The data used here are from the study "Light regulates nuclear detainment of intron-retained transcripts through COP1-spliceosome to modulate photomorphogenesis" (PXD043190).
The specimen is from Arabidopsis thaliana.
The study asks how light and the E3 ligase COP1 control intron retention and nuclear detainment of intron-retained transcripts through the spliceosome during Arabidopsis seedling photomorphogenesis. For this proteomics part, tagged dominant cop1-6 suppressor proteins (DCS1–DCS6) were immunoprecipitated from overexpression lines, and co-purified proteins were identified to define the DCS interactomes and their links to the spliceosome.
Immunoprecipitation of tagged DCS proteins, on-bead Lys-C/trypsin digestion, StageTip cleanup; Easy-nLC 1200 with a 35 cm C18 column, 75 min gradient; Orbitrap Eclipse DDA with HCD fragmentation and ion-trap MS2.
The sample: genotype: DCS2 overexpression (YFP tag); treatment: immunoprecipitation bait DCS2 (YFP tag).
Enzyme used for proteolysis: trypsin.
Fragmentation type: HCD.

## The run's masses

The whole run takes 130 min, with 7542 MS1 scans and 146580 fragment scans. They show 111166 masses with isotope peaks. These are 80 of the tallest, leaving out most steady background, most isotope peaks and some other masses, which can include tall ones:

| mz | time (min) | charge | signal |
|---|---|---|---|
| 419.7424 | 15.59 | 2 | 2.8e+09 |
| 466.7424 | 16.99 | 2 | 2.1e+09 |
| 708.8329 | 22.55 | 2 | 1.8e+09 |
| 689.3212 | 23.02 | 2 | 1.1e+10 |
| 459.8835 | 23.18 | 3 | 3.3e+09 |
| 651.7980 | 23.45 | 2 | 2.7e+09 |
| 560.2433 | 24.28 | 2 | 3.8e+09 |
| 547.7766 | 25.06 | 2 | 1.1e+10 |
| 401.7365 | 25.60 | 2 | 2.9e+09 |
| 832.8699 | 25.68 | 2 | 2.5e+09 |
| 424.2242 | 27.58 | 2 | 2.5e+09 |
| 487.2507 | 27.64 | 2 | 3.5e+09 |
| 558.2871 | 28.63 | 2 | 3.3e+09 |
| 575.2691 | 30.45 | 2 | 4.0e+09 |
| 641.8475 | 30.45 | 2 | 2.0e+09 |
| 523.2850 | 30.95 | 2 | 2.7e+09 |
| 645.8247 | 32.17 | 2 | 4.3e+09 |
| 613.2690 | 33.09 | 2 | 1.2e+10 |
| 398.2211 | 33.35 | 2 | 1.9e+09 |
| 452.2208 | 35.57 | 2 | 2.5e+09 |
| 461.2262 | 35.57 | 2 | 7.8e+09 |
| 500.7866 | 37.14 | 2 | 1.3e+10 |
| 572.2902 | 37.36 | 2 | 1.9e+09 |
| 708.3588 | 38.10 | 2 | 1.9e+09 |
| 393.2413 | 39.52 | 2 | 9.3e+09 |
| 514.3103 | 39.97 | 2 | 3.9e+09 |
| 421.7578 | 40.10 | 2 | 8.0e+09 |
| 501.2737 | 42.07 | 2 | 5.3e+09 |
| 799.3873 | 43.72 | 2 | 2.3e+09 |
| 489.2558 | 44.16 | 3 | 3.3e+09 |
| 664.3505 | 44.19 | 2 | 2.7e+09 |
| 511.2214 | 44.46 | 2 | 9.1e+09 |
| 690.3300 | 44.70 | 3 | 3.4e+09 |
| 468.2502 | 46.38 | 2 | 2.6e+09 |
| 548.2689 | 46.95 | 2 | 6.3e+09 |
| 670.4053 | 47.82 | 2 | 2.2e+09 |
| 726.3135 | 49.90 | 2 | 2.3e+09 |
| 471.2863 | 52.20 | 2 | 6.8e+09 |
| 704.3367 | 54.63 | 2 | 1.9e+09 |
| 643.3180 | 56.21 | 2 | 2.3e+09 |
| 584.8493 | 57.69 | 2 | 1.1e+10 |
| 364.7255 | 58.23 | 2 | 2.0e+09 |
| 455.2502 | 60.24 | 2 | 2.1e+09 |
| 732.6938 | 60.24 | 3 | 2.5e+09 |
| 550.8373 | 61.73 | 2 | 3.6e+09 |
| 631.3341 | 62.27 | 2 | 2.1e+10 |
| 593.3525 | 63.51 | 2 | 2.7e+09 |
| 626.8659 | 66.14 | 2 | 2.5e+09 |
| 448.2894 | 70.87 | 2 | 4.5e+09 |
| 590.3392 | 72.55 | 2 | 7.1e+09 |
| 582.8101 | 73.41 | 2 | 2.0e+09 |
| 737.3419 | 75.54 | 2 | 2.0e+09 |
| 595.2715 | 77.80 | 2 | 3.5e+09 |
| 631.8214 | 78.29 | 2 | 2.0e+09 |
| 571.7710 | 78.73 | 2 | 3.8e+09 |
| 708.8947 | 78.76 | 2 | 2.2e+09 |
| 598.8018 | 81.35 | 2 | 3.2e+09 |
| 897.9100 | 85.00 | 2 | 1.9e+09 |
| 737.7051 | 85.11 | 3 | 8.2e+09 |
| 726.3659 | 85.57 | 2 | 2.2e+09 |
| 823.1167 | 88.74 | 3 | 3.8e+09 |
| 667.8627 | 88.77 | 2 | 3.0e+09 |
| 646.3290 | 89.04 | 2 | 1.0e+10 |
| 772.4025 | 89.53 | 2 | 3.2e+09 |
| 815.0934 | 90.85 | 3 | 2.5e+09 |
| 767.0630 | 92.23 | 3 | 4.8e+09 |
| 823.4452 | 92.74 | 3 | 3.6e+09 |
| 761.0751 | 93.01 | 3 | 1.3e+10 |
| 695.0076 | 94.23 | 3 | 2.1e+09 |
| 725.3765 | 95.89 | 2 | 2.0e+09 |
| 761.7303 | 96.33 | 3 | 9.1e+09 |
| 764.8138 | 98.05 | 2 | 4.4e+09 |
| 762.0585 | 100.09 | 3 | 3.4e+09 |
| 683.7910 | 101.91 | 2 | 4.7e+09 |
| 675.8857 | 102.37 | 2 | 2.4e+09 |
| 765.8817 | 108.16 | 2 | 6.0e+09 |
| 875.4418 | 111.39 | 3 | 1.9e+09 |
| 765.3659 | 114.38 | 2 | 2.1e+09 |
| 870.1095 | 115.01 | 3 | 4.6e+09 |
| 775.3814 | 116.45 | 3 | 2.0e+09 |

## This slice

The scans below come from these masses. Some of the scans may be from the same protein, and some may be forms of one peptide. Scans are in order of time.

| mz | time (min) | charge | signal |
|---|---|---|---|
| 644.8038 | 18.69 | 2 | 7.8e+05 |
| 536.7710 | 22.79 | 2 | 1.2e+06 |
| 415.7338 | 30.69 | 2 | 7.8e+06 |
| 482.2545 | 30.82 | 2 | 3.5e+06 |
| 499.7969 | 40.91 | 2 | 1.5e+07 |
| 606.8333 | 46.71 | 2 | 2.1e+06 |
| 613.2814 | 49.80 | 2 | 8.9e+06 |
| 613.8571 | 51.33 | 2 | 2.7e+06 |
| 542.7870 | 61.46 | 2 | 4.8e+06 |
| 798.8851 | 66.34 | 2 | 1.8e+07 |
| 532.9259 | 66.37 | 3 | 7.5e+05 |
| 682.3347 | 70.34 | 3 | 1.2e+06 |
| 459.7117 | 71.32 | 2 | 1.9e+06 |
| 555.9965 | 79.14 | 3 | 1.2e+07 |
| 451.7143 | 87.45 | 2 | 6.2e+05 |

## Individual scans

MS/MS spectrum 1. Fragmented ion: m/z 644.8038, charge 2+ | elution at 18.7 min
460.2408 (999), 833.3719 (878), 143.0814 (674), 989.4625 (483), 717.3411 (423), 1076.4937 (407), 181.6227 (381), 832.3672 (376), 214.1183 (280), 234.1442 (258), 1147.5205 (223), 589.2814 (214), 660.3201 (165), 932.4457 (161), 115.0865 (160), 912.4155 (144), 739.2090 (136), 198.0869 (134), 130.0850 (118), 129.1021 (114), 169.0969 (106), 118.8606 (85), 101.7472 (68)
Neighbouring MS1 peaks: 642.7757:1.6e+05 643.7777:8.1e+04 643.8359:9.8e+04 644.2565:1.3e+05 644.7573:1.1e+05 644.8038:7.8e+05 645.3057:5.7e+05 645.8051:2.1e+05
Proposed sequence: AAASGVDGAEPESK
Confidence: 0.99
Alternative assignments: none
From: Large ribosomal subunit protein cL37 (PSRP5, Q9LER7)
Identified fragments:
* 234.1442 = y2
* 460.2408 = y4
* 589.2814 = y5
* 660.3201 = y6
* 717.3411 = y7
* 832.3672 = y8
* 143.0814 = b2
* 214.1183 = b3
* 129.1021 = y1-H2O
* 130.0850 = y1-NH3
* 115.0865 = a2

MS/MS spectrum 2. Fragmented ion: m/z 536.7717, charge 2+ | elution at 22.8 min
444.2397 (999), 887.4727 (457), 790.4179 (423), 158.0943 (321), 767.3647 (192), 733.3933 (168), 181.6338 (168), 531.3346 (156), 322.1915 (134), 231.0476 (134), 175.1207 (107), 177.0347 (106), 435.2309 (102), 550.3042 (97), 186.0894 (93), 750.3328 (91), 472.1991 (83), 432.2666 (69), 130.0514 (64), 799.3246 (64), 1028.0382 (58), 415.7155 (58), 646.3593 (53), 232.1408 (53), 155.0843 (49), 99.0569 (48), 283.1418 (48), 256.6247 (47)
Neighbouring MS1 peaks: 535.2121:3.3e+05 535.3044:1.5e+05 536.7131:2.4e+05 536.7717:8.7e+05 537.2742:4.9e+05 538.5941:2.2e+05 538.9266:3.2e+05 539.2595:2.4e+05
Proposed sequence: NAPGSDVSAVR
Confidence: 0.99
Alternative assignments: none
From: Varicose-related protein (VCR, Q9LTT9)
Identified fragments:
* 175.1207 = y1
* 432.2666 = y4
* 531.3346 = y5
* 646.3593 = y6
* 733.3933 = y7
* 790.4179 = y8
* 887.4727 = y9
* 444.2397 = y9^2+
* 186.0894 = b2
* 283.1418 = b3
* 435.2309 = y9-H2O^2+
* 158.0943 = a2
* 155.0843 = PG internal

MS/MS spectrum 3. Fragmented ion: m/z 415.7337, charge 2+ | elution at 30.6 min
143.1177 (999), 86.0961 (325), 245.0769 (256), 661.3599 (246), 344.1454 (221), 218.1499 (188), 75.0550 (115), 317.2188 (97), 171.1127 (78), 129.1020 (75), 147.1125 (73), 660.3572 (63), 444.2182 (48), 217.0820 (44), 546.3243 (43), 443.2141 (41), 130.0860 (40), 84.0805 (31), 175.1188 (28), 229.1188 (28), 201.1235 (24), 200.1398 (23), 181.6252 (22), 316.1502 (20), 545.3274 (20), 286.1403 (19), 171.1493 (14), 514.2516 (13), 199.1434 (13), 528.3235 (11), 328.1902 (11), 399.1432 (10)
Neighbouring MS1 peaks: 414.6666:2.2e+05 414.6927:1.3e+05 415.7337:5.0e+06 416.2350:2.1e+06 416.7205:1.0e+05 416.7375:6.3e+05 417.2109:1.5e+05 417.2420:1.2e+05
Proposed sequence: LGDLDGIK
Confidence: 0.45
Alternative assignments: none
From: Pentatricopeptide repeat-containing protein At1g02370, mitochondrial (At1g02370, Q9FZ24), if the peptide is right
Identified fragments:
* 147.1125 = y1
* 317.2188 = y3
* 545.3274 = y5
* 660.3572 = y6
* 171.1127 = b2
* 286.1403 = b3
* 514.2516 = b5
* 129.1020 = y1-H2O
* 130.0860 = y1-NH3
* 143.1177 = a2
* 201.1235 = DL-CO internal
* 229.1188 = DL internal
* 344.1454 = DLD internal
* 84.0805 = imm K-NH3
* 86.0961 = imm L/I

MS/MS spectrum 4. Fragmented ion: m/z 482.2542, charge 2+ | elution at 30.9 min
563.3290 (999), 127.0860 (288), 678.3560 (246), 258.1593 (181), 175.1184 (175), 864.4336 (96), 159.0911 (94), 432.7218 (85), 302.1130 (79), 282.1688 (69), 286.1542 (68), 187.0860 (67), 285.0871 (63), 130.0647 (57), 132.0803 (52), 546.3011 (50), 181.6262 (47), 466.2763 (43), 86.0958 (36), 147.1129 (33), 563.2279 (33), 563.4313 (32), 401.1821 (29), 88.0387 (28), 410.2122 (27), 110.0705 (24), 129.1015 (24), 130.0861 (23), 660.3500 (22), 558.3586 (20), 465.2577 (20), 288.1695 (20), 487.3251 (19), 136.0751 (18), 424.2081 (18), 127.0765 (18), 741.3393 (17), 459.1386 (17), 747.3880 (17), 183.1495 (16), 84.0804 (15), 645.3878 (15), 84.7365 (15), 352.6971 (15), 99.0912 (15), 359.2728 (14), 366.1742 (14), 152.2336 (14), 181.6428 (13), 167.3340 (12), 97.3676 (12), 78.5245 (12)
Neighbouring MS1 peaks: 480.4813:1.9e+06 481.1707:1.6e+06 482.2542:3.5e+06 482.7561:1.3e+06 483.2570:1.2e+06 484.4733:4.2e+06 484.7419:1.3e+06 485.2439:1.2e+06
Proposed sequence: VWDPYKR
Confidence: 0.95
Alternative assignments: none
From: Protein CHAPERONE-LIKE PROTEIN OF POR1, chloroplastic (CPP1, Q9FN50)
Identified fragments:
* 175.1184 = y1
* 466.2763 = y3
* 563.3290 = y4
* 282.1688 = y4^2+
* 678.3560 = y5
* 864.4336 = y6
* 432.7218 = y6^2+
* 286.1542 = b2
* 401.1821 = b3
* 546.3011 = y4-NH3
* 660.3500 = y5-H2O
* 424.2081 = y6-NH3^2+
* 258.1593 = a2
* 302.1130 = WD internal
* 84.0804 = imm K-NH3
* 88.0387 = imm D
* 136.0751 = imm Y
* 159.0911 = imm W

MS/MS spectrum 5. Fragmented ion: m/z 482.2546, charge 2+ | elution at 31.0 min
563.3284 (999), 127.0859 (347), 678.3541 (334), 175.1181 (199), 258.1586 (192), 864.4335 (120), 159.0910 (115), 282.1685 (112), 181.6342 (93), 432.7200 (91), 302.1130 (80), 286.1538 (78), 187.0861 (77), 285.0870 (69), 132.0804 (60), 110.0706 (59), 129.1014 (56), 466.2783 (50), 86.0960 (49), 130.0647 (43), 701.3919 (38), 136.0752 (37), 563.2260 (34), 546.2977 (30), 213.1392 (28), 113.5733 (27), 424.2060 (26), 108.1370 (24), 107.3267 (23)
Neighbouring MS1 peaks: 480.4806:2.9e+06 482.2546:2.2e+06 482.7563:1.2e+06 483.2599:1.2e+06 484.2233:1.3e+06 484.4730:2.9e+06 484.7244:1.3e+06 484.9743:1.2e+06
Same precursor as scan 4 and at about the same time. The peaks in common include scan 4's b2, y1, y3, y4, y4^2+, y5, y6 and y6^2+.
Proposed sequence: VWDPYKR
Confidence: 0.99
Alternative assignments: none
From: Protein CHAPERONE-LIKE PROTEIN OF POR1, chloroplastic (CPP1, Q9FN50)
Identified fragments:
* 175.1181 = y1
* 466.2783 = y3
* 563.3284 = y4
* 282.1685 = y4^2+
* 678.3541 = y5
* 864.4335 = y6
* 432.7200 = y6^2+
* 286.1538 = b2
* 546.2977 = y4-NH3
* 424.2060 = y6-NH3^2+
* 258.1586 = a2
* 302.1130 = WD internal
* 136.0752 = imm Y
* 159.0910 = imm W

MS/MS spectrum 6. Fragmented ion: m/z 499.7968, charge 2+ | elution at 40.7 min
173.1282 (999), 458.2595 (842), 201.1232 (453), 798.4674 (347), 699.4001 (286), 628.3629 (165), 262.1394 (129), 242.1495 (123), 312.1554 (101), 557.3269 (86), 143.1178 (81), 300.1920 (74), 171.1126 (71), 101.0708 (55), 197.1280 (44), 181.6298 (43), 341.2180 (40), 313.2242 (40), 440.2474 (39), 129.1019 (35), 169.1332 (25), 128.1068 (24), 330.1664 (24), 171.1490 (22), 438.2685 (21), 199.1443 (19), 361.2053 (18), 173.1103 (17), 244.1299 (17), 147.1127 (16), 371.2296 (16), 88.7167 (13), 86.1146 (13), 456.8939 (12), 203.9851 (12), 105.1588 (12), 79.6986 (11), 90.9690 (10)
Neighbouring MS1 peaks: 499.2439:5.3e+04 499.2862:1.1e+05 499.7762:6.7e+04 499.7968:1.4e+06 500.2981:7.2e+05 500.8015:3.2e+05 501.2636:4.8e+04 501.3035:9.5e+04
Proposed sequence: TVVAAVPVDK
Confidence: 0.99
Alternative assignments: none
From: Large ribosomal subunit protein cL37 (PSRP5, Q9LER7)
Identified fragments:
* 147.1127 = y1
* 262.1394 = y2
* 361.2053 = y3
* 458.2595 = y4
* 557.3269 = y5
* 628.3629 = y6
* 699.4001 = y7
* 798.4674 = y8
* 201.1232 = b2
* 300.1920 = b3
* 371.2296 = b4
* 129.1019 = y1-H2O
* 244.1299 = y2-H2O
* 440.2474 = y4-H2O
* 173.1282 = a2
* 143.1178 = VA-CO internal
* 169.1332 = VP-CO internal
* 171.1126 = VA internal
* 171.1490 = VV-CO internal
* 197.1280 = VP internal
* 199.1443 = VV internal
* 242.1495 = VAA internal
* 312.1554 = PVD internal
* 341.2180 = VVAA internal

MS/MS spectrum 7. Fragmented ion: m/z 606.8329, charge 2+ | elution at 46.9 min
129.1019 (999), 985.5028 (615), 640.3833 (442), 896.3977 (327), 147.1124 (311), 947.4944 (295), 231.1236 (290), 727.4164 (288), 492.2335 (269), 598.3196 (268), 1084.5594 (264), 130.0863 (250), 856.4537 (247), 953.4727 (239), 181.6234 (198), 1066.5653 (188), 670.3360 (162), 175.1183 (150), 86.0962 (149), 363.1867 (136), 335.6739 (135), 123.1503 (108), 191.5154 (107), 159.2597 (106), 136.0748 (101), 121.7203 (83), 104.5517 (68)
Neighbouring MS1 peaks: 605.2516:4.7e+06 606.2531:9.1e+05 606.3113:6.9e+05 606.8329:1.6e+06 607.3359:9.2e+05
Proposed sequence: KVEESPPWLK
Confidence: 0.99
Alternative assignments: none
From: Protein CHAPERONE-LIKE PROTEIN OF POR1, chloroplastic (CPP1, Q9FN50)
Identified fragments:
* 147.1124 = y1
* 640.3833 = y5
* 727.4164 = y6
* 856.4537 = y7
* 985.5028 = y8
* 1084.5594 = y9
* 670.3360 = b6
* 335.6739 = b6^2+
* 953.4727 = b8
* 1066.5653 = b9
* 129.1019 = y1-H2O
* 130.0863 = y1-NH3
* 598.3196 = p-NH3^2+
* 86.0962 = imm L/I

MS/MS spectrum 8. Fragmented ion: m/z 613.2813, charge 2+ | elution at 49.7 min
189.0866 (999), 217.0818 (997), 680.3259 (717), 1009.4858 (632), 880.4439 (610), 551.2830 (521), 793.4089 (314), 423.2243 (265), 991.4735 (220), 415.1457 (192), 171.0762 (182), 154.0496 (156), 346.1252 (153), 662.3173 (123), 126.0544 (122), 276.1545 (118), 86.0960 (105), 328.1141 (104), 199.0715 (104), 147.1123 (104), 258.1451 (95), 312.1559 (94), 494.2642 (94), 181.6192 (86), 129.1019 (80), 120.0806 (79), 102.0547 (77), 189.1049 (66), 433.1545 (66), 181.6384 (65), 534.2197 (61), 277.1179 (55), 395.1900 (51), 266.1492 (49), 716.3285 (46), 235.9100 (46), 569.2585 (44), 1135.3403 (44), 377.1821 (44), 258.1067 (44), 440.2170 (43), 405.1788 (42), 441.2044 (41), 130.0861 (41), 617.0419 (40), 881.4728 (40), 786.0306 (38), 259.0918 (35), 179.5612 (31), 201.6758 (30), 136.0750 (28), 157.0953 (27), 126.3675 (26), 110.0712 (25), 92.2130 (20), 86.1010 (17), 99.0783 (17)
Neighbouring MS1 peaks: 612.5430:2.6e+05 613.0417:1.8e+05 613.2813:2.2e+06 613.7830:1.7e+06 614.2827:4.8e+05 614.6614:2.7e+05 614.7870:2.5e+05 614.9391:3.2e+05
Proposed sequence: SEESIEGAFEK
Confidence: 0.99
Alternative assignments: none
From: Protein CHAPERONE-LIKE PROTEIN OF POR1, chloroplastic (CPP1, Q9FN50)
Identified fragments:
* 147.1123 = y1
* 276.1545 = y2
* 423.2243 = y3
* 494.2642 = y4
* 551.2830 = y5
* 680.3259 = y6
* 793.4089 = y7
* 880.4439 = y8
* 1009.4858 = y9
* 217.0818 = b2
* 346.1252 = b3
* 433.1545 = b4
* 129.1019 = y1-H2O
* 130.0861 = y1-NH3
* 258.1451 = y2-H2O
* 662.3173 = y6-H2O
* 991.4735 = y9-H2O
* 199.0715 = b2-H2O
* 328.1141 = b3-H2O
* 415.1457 = b4-H2O
* 189.0866 = a2
* 258.1067 = EGA internal
* 259.0918 = EE internal
* 277.1179 = FE internal
* 405.1788 = EGAF internal
* 86.0960 = imm L/I
* 102.0547 = imm E
* 120.0806 = imm F

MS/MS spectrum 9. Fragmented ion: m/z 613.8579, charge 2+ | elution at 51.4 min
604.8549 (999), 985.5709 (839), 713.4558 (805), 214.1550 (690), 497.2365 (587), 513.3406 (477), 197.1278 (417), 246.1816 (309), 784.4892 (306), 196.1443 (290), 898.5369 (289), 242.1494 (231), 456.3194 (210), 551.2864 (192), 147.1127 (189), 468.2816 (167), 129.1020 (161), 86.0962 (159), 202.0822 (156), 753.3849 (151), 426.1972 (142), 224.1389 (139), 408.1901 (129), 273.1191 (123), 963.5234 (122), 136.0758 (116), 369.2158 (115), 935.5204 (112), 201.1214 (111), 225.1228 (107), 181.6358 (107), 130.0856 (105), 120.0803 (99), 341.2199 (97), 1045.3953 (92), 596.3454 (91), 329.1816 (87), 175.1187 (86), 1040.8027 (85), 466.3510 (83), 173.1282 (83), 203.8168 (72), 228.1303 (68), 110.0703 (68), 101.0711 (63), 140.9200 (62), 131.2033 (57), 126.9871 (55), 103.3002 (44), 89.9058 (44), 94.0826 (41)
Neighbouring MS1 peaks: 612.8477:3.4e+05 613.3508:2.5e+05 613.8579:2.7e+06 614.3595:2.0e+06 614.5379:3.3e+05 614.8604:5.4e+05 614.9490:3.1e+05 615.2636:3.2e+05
Proposed sequence: QLSNAVTGPIVK
Confidence: 0.99
Alternative assignments: none
From: Varicose-related protein (VCR, Q9LTT9)
Identified fragments:
* 147.1127 = y1
* 246.1816 = y2
* 456.3194 = y4
* 513.3406 = y5
* 713.4558 = y7
* 784.4892 = y8
* 898.5369 = y9
* 985.5709 = y10
* 242.1494 = b2
* 329.1816 = b3
* 129.1020 = y1-H2O
* 130.0856 = y1-NH3
* 224.1389 = b2-H2O
* 225.1228 = b2-NH3
* 426.1972 = b4-NH3
* 497.2365 = b5-NH3
* 753.3849 = b8-H2O
* 963.5234 = b10-H2O
* 101.0711 = a1
* 214.1550 = a2
* 604.8549 = p-H2O^2+
* 173.1282 = LS-CO internal
* 201.1214 = LS internal
* 202.0822 = SN internal
* 273.1191 = SNA internal
* 369.2158 = TGPI internal
* 86.0962 = imm L/I

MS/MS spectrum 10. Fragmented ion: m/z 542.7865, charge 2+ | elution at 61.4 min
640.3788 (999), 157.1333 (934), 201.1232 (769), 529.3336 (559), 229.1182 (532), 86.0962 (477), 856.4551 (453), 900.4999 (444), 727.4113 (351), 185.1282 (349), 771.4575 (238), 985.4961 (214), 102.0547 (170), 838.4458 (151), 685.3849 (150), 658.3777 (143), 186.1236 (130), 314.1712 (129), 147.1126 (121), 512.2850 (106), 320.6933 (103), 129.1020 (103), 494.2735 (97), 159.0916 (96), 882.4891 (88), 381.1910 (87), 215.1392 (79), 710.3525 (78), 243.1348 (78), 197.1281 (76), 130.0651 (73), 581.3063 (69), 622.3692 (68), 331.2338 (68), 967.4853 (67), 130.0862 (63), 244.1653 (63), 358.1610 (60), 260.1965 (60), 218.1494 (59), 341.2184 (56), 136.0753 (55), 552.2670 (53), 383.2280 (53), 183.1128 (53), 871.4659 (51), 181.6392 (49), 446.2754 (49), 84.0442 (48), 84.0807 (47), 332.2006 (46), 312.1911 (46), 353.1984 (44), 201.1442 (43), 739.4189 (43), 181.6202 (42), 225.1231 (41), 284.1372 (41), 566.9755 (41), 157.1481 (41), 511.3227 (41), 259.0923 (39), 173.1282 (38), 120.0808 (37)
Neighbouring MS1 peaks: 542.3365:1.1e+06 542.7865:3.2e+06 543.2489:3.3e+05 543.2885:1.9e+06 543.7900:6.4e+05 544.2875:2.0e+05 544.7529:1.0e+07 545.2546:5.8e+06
Compared with scan 7, the neutral mass is about 128.09 Da lighter. The peaks in common include that scan's y1, y5, y6, y7 and y8.
Proposed sequence: VEESPPWLK
Confidence: 0.99
Alternative assignments: none
From: Protein CHAPERONE-LIKE PROTEIN OF POR1, chloroplastic (CPP1, Q9FN50)
Identified fragments:
* 147.1126 = y1
* 260.1965 = y2
* 446.2754 = y3
* 640.3788 = y5
* 320.6933 = y5^2+
* 727.4113 = y6
* 856.4551 = y7
* 985.4961 = y8
* 229.1182 = b2
* 358.1610 = b3
* 129.1020 = y1-H2O
* 130.0862 = y1-NH3
* 838.4458 = y7-H2O
* 967.4853 = y8-H2O
* 201.1232 = a2
* 259.0923 = EE internal
* 284.1372 = PW internal
* 381.1910 = PPW internal
* 494.2735 = PPWL internal
* 84.0442 = imm E-H2O
* 84.0807 = imm K-NH3
* 86.0962 = imm L/I
* 102.0547 = imm E
* 159.0916 = imm W
Another precursor seems to contribute: AIELEPTLAK/2 at m/z 542.81, with b2 185.1282, y2 218.1494, b3 314.1712, y3 331.2338, y5 529.3336, y6 658.3777, y7 771.4575, y8 900.4999

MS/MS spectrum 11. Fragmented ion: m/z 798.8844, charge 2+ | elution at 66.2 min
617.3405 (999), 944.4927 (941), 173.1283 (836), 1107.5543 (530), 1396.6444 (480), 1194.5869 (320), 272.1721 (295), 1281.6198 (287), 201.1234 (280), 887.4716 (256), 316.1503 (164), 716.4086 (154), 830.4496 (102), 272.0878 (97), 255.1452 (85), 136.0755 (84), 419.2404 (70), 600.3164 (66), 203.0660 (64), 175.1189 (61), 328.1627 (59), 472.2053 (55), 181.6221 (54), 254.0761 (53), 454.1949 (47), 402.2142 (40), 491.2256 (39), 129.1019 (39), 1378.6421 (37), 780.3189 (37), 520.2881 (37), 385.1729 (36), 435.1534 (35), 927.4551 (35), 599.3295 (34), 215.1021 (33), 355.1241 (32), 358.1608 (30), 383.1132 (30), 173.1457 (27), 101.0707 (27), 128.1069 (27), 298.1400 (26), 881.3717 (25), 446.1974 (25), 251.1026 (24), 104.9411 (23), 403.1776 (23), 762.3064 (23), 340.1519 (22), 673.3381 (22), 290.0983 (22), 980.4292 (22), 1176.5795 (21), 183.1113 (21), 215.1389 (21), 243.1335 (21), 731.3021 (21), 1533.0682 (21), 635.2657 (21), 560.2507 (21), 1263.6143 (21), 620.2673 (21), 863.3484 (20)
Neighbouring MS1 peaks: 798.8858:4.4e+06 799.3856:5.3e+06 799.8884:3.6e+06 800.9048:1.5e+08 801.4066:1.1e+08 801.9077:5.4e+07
Proposed sequence: TVDSSYGGNVPTFPR
Confidence: 0.99
Alternative assignments: none
From: Protein CHAPERONE-LIKE PROTEIN OF POR1, chloroplastic (CPP1, Q9FN50)
Identified fragments:
* 175.1189 = y1
* 272.1721 = y2
* 419.2404 = y3
* 520.2881 = y4
* 617.3405 = y5
* 716.4086 = y6
* 830.4496 = y7
* 887.4716 = y8
* 944.4927 = y9
* 1107.5543 = y10
* 1194.5869 = y11
* 1281.6198 = y12
* 1396.6444 = y13
* 201.1234 = b2
* 316.1503 = b3
* 403.1776 = b4
* 881.3717 = b9
* 980.4292 = b10
* 255.1452 = y2-NH3
* 402.2142 = y3-NH3
* 599.3295 = y5-H2O
* 600.3164 = y5-NH3
* 1176.5795 = y11-H2O
* 1263.6143 = y12-H2O
* 1378.6421 = y13-H2O
* 183.1113 = b2-H2O
* 298.1400 = b3-H2O
* 385.1729 = b4-H2O
* 472.2053 = b5-H2O
* 635.2657 = b6-H2O
* 863.3484 = b9-H2O
* 173.1283 = a2
* 203.0660 = DS internal
* 215.1021 = VD internal
* 251.1026 = SY internal
* 272.0878 = DSS-H2O internal
* 290.0983 = DSS internal
* 328.1627 = GGNV internal
* 136.0755 = imm Y

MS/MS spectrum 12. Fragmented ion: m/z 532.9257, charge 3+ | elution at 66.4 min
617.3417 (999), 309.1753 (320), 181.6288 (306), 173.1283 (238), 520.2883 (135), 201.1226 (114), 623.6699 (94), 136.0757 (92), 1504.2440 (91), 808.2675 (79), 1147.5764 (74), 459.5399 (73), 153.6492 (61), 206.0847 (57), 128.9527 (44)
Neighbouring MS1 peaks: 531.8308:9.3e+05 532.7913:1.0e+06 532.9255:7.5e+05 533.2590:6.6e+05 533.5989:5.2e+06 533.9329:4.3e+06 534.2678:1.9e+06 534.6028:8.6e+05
Same neutral mass as scan 11, in a different charge state and at about the same time. The peaks in common include that scan's b2, y4 and y5.
Proposed sequence: TVDSSYGGNVPTFPR
Confidence: 0.60
Alternative assignments: none
From: Protein CHAPERONE-LIKE PROTEIN OF POR1, chloroplastic (CPP1, Q9FN50), if the peptide is right
Identified fragments:
* 520.2883 = y4
* 617.3417 = y5
* 309.1753 = y5^2+
* 201.1226 = b2
* 173.1283 = a2
* 136.0757 = imm Y

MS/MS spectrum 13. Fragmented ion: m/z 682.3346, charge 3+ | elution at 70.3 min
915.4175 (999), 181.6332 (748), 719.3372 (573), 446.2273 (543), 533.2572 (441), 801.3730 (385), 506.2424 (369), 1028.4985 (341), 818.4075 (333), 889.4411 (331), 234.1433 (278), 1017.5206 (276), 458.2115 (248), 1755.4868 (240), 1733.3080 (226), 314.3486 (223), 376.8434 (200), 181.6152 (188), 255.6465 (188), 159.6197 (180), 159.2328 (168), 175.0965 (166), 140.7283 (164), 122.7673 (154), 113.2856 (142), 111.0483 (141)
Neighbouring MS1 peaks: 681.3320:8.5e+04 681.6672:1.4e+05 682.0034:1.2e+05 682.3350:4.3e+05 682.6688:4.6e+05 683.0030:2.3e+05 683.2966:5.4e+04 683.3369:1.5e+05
Proposed sequence: SLREEGENLQAVWSPDSK
Confidence: 0.99
Alternative assignments: none
From: hypothetical protein (AT9943_LOCUS14216, A0A7G2EUI3)
Identified fragments:
* 234.1433 = y2
* 446.2273 = y4
* 533.2572 = y5
* 719.3372 = y6
* 818.4075 = y7
* 889.4411 = y8
* 801.3730 = b7
* 915.4175 = b8
* 458.2115 = b8^2+
* 1028.4985 = b9
* 506.2424 = b9-NH3^2+

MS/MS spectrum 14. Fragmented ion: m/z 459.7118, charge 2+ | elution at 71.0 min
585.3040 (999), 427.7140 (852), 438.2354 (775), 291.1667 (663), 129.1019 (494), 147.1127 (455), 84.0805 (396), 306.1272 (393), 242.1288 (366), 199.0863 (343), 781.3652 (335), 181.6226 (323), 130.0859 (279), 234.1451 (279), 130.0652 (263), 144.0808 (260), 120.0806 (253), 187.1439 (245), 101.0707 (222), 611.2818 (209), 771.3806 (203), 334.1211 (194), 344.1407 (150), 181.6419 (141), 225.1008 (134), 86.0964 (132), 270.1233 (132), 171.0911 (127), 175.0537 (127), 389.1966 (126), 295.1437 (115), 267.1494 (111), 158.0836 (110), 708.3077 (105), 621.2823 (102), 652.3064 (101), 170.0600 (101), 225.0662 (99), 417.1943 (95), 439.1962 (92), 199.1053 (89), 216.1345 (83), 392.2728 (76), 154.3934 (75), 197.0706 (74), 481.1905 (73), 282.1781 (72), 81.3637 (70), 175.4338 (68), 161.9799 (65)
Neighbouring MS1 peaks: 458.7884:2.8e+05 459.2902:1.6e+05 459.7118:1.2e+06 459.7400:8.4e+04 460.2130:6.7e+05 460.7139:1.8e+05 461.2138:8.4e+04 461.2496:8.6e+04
Proposed sequence: M[+15.9949]WFFGSK
Confidence: 0.99
Alternative assignments: none
From: Short-chain dehydrogenase TIC 32, chloroplastic (TIC32, A2RVM0)
Identified fragments:
* 147.1127 = y1
* 234.1451 = y2
* 291.1667 = y3
* 438.2354 = y4
* 585.3040 = y5
* 771.3806 = y6
* 334.1211 = b2
* 481.1905 = b3
* 129.1019 = y1-H2O
* 130.0859 = y1-NH3
* 216.1345 = y2-H2O
* 270.1233 = b2-CH4SO
* 417.1943 = b3-CH4SO
* 621.2823 = b5-CH4SO
* 306.1272 = a2
* 427.7140 = p-CH4SO^2+
* 439.1962 = FFGS internal
* 84.0805 = imm K-NH3
* 120.0806 = imm F

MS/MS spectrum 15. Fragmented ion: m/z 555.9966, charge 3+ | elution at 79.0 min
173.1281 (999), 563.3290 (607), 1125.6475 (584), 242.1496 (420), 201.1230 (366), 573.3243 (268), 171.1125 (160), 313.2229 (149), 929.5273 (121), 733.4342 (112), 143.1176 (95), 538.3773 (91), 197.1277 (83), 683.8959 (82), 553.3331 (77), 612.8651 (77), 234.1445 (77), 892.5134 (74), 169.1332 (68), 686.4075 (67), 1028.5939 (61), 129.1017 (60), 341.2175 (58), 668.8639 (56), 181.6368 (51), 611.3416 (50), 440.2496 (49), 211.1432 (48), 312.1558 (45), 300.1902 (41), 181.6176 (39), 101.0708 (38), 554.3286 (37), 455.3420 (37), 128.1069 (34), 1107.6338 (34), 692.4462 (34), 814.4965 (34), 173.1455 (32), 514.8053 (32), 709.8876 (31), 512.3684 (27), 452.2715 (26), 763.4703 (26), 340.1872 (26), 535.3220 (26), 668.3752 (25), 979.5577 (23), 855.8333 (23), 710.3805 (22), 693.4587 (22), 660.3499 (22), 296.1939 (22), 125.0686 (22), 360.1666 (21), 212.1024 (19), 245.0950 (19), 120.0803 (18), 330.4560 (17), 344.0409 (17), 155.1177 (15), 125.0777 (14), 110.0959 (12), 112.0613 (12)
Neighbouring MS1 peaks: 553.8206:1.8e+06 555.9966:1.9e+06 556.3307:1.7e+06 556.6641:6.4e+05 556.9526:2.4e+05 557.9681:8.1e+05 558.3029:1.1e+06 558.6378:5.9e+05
Compared with scan 6, this peptide measures about 667.39 Da heavier. Recurring here: that scan's b2 and b3. Moved by the same mass: scan 6's y1 to 814.4965 (y7 here), y2 to 929.5273 (y8 here), y3 to 1028.5939 (y9 here), y4 to 1125.6475 (y10 here).
Proposed sequence: TVVAAVPVDKLPLESK
Confidence: 0.99
Alternative assignments: none
From: Large ribosomal subunit protein cL37 (PSRP5, Q9LER7)
Identified fragments:
* 234.1445 = y2
* 573.3243 = y5
* 686.4075 = y6
* 814.4965 = y7
* 929.5273 = y8
* 1028.5939 = y9
* 514.8053 = y9^2+
* 1125.6475 = y10
* 563.3290 = y10^2+
* 612.8651 = y11^2+
* 683.8959 = y13^2+
* 733.4342 = y14^2+
* 201.1230 = b2
* 300.1902 = b3
* 129.1017 = y1-H2O
* 1107.6338 = y10-H2O
* 554.3286 = y10-H2O^2+
* 173.1281 = a2
* 143.1176 = VA-CO internal
* 169.1332 = VP-CO internal
* 171.1125 = VA internal
* 197.1277 = VP internal
* 211.1432 = LP internal
* 242.1496 = VAA internal
* 296.1939 = VPV internal
* 312.1558 = PVD internal
* 340.1872 = PLE internal
* 341.2175 = VVAA internal
* 440.2496 = PVDK internal
* 553.3331 = PVDKL internal

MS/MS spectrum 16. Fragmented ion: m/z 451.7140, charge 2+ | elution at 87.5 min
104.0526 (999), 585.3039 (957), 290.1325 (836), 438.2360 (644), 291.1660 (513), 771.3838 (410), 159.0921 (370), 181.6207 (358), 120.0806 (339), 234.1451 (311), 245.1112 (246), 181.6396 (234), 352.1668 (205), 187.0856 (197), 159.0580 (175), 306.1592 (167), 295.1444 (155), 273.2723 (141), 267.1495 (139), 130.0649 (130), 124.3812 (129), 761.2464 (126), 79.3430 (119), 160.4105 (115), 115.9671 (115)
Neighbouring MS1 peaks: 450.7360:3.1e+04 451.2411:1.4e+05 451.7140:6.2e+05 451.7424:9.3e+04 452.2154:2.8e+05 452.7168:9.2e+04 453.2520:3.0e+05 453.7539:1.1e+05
Against scan 14, this peptide measures about 16.00 Da lighter. Shared peaks include scan 14's y2, y3, y4, y5 and y6.
Proposed sequence: MWFFGSK
Confidence: 0.99
Alternative assignments: none
From: Short-chain dehydrogenase TIC 32, chloroplastic (TIC32, A2RVM0)
Identified fragments:
* 234.1451 = y2
* 291.1660 = y3
* 438.2360 = y4
* 585.3039 = y5
* 771.3838 = y6
* 290.1325 = a2
* 267.1495 = FF-CO internal
* 295.1444 = FF internal
* 352.1668 = FFG internal
* 104.0526 = imm M
* 120.0806 = imm F
* 159.0921 = imm W

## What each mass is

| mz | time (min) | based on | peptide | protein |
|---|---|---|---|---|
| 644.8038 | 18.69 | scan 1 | AAASGVDGAEPESK | PSRP5 |
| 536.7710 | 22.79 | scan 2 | NAPGSDVSAVR | VCR |
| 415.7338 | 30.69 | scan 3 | LGDLDGIK (only a guess) | At1g02370, if the peptide is right |
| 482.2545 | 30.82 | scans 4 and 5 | VWDPYKR | CPP1 |
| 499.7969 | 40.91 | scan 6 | TVVAAVPVDK | PSRP5 |
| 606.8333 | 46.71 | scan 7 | KVEESPPWLK | CPP1 |
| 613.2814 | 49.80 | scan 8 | SEESIEGAFEK | CPP1 |
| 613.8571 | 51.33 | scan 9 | QLSNAVTGPIVK | VCR |
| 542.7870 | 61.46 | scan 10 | VEESPPWLK | CPP1 |
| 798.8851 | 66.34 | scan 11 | TVDSSYGGNVPTFPR | CPP1 |
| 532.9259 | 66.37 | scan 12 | TVDSSYGGNVPTFPR (uncertain) | CPP1, if the peptide is right |
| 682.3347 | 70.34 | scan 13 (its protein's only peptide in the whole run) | SLREEGENLQAVWSPDSK | hypothetical protein (A0A7G2EUI3) (rests on one peptide) |
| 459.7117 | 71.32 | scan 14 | M[+15.9949]WFFGSK | TIC32 |
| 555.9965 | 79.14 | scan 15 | TVVAAVPVDKLPLESK | PSRP5 |
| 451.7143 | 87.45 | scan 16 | MWFFGSK | TIC32 |

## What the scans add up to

- Scans 1, 6 and 15: 3 peptides of Large ribosomal subunit protein cL37 (PSRP5, Q9LER7). These scans cover residues 65-78 and 83-98 of its 148 residues.
- Scans 2 and 9: 2 peptides of Varicose-related protein (VCR, Q9LTT9). These scans cover residues 943-954 and 1316-1326 of its 1340 residues.
- Scans 4, 5, 7, 8, 10 and 11: 5 peptides of Protein CHAPERONE-LIKE PROTEIN OF POR1, chloroplastic (CPP1, Q9FN50). These scans cover residues 49-63, 66-72, 101-111 and 134-143 of its 258 residues. Scan 12 may belong here too.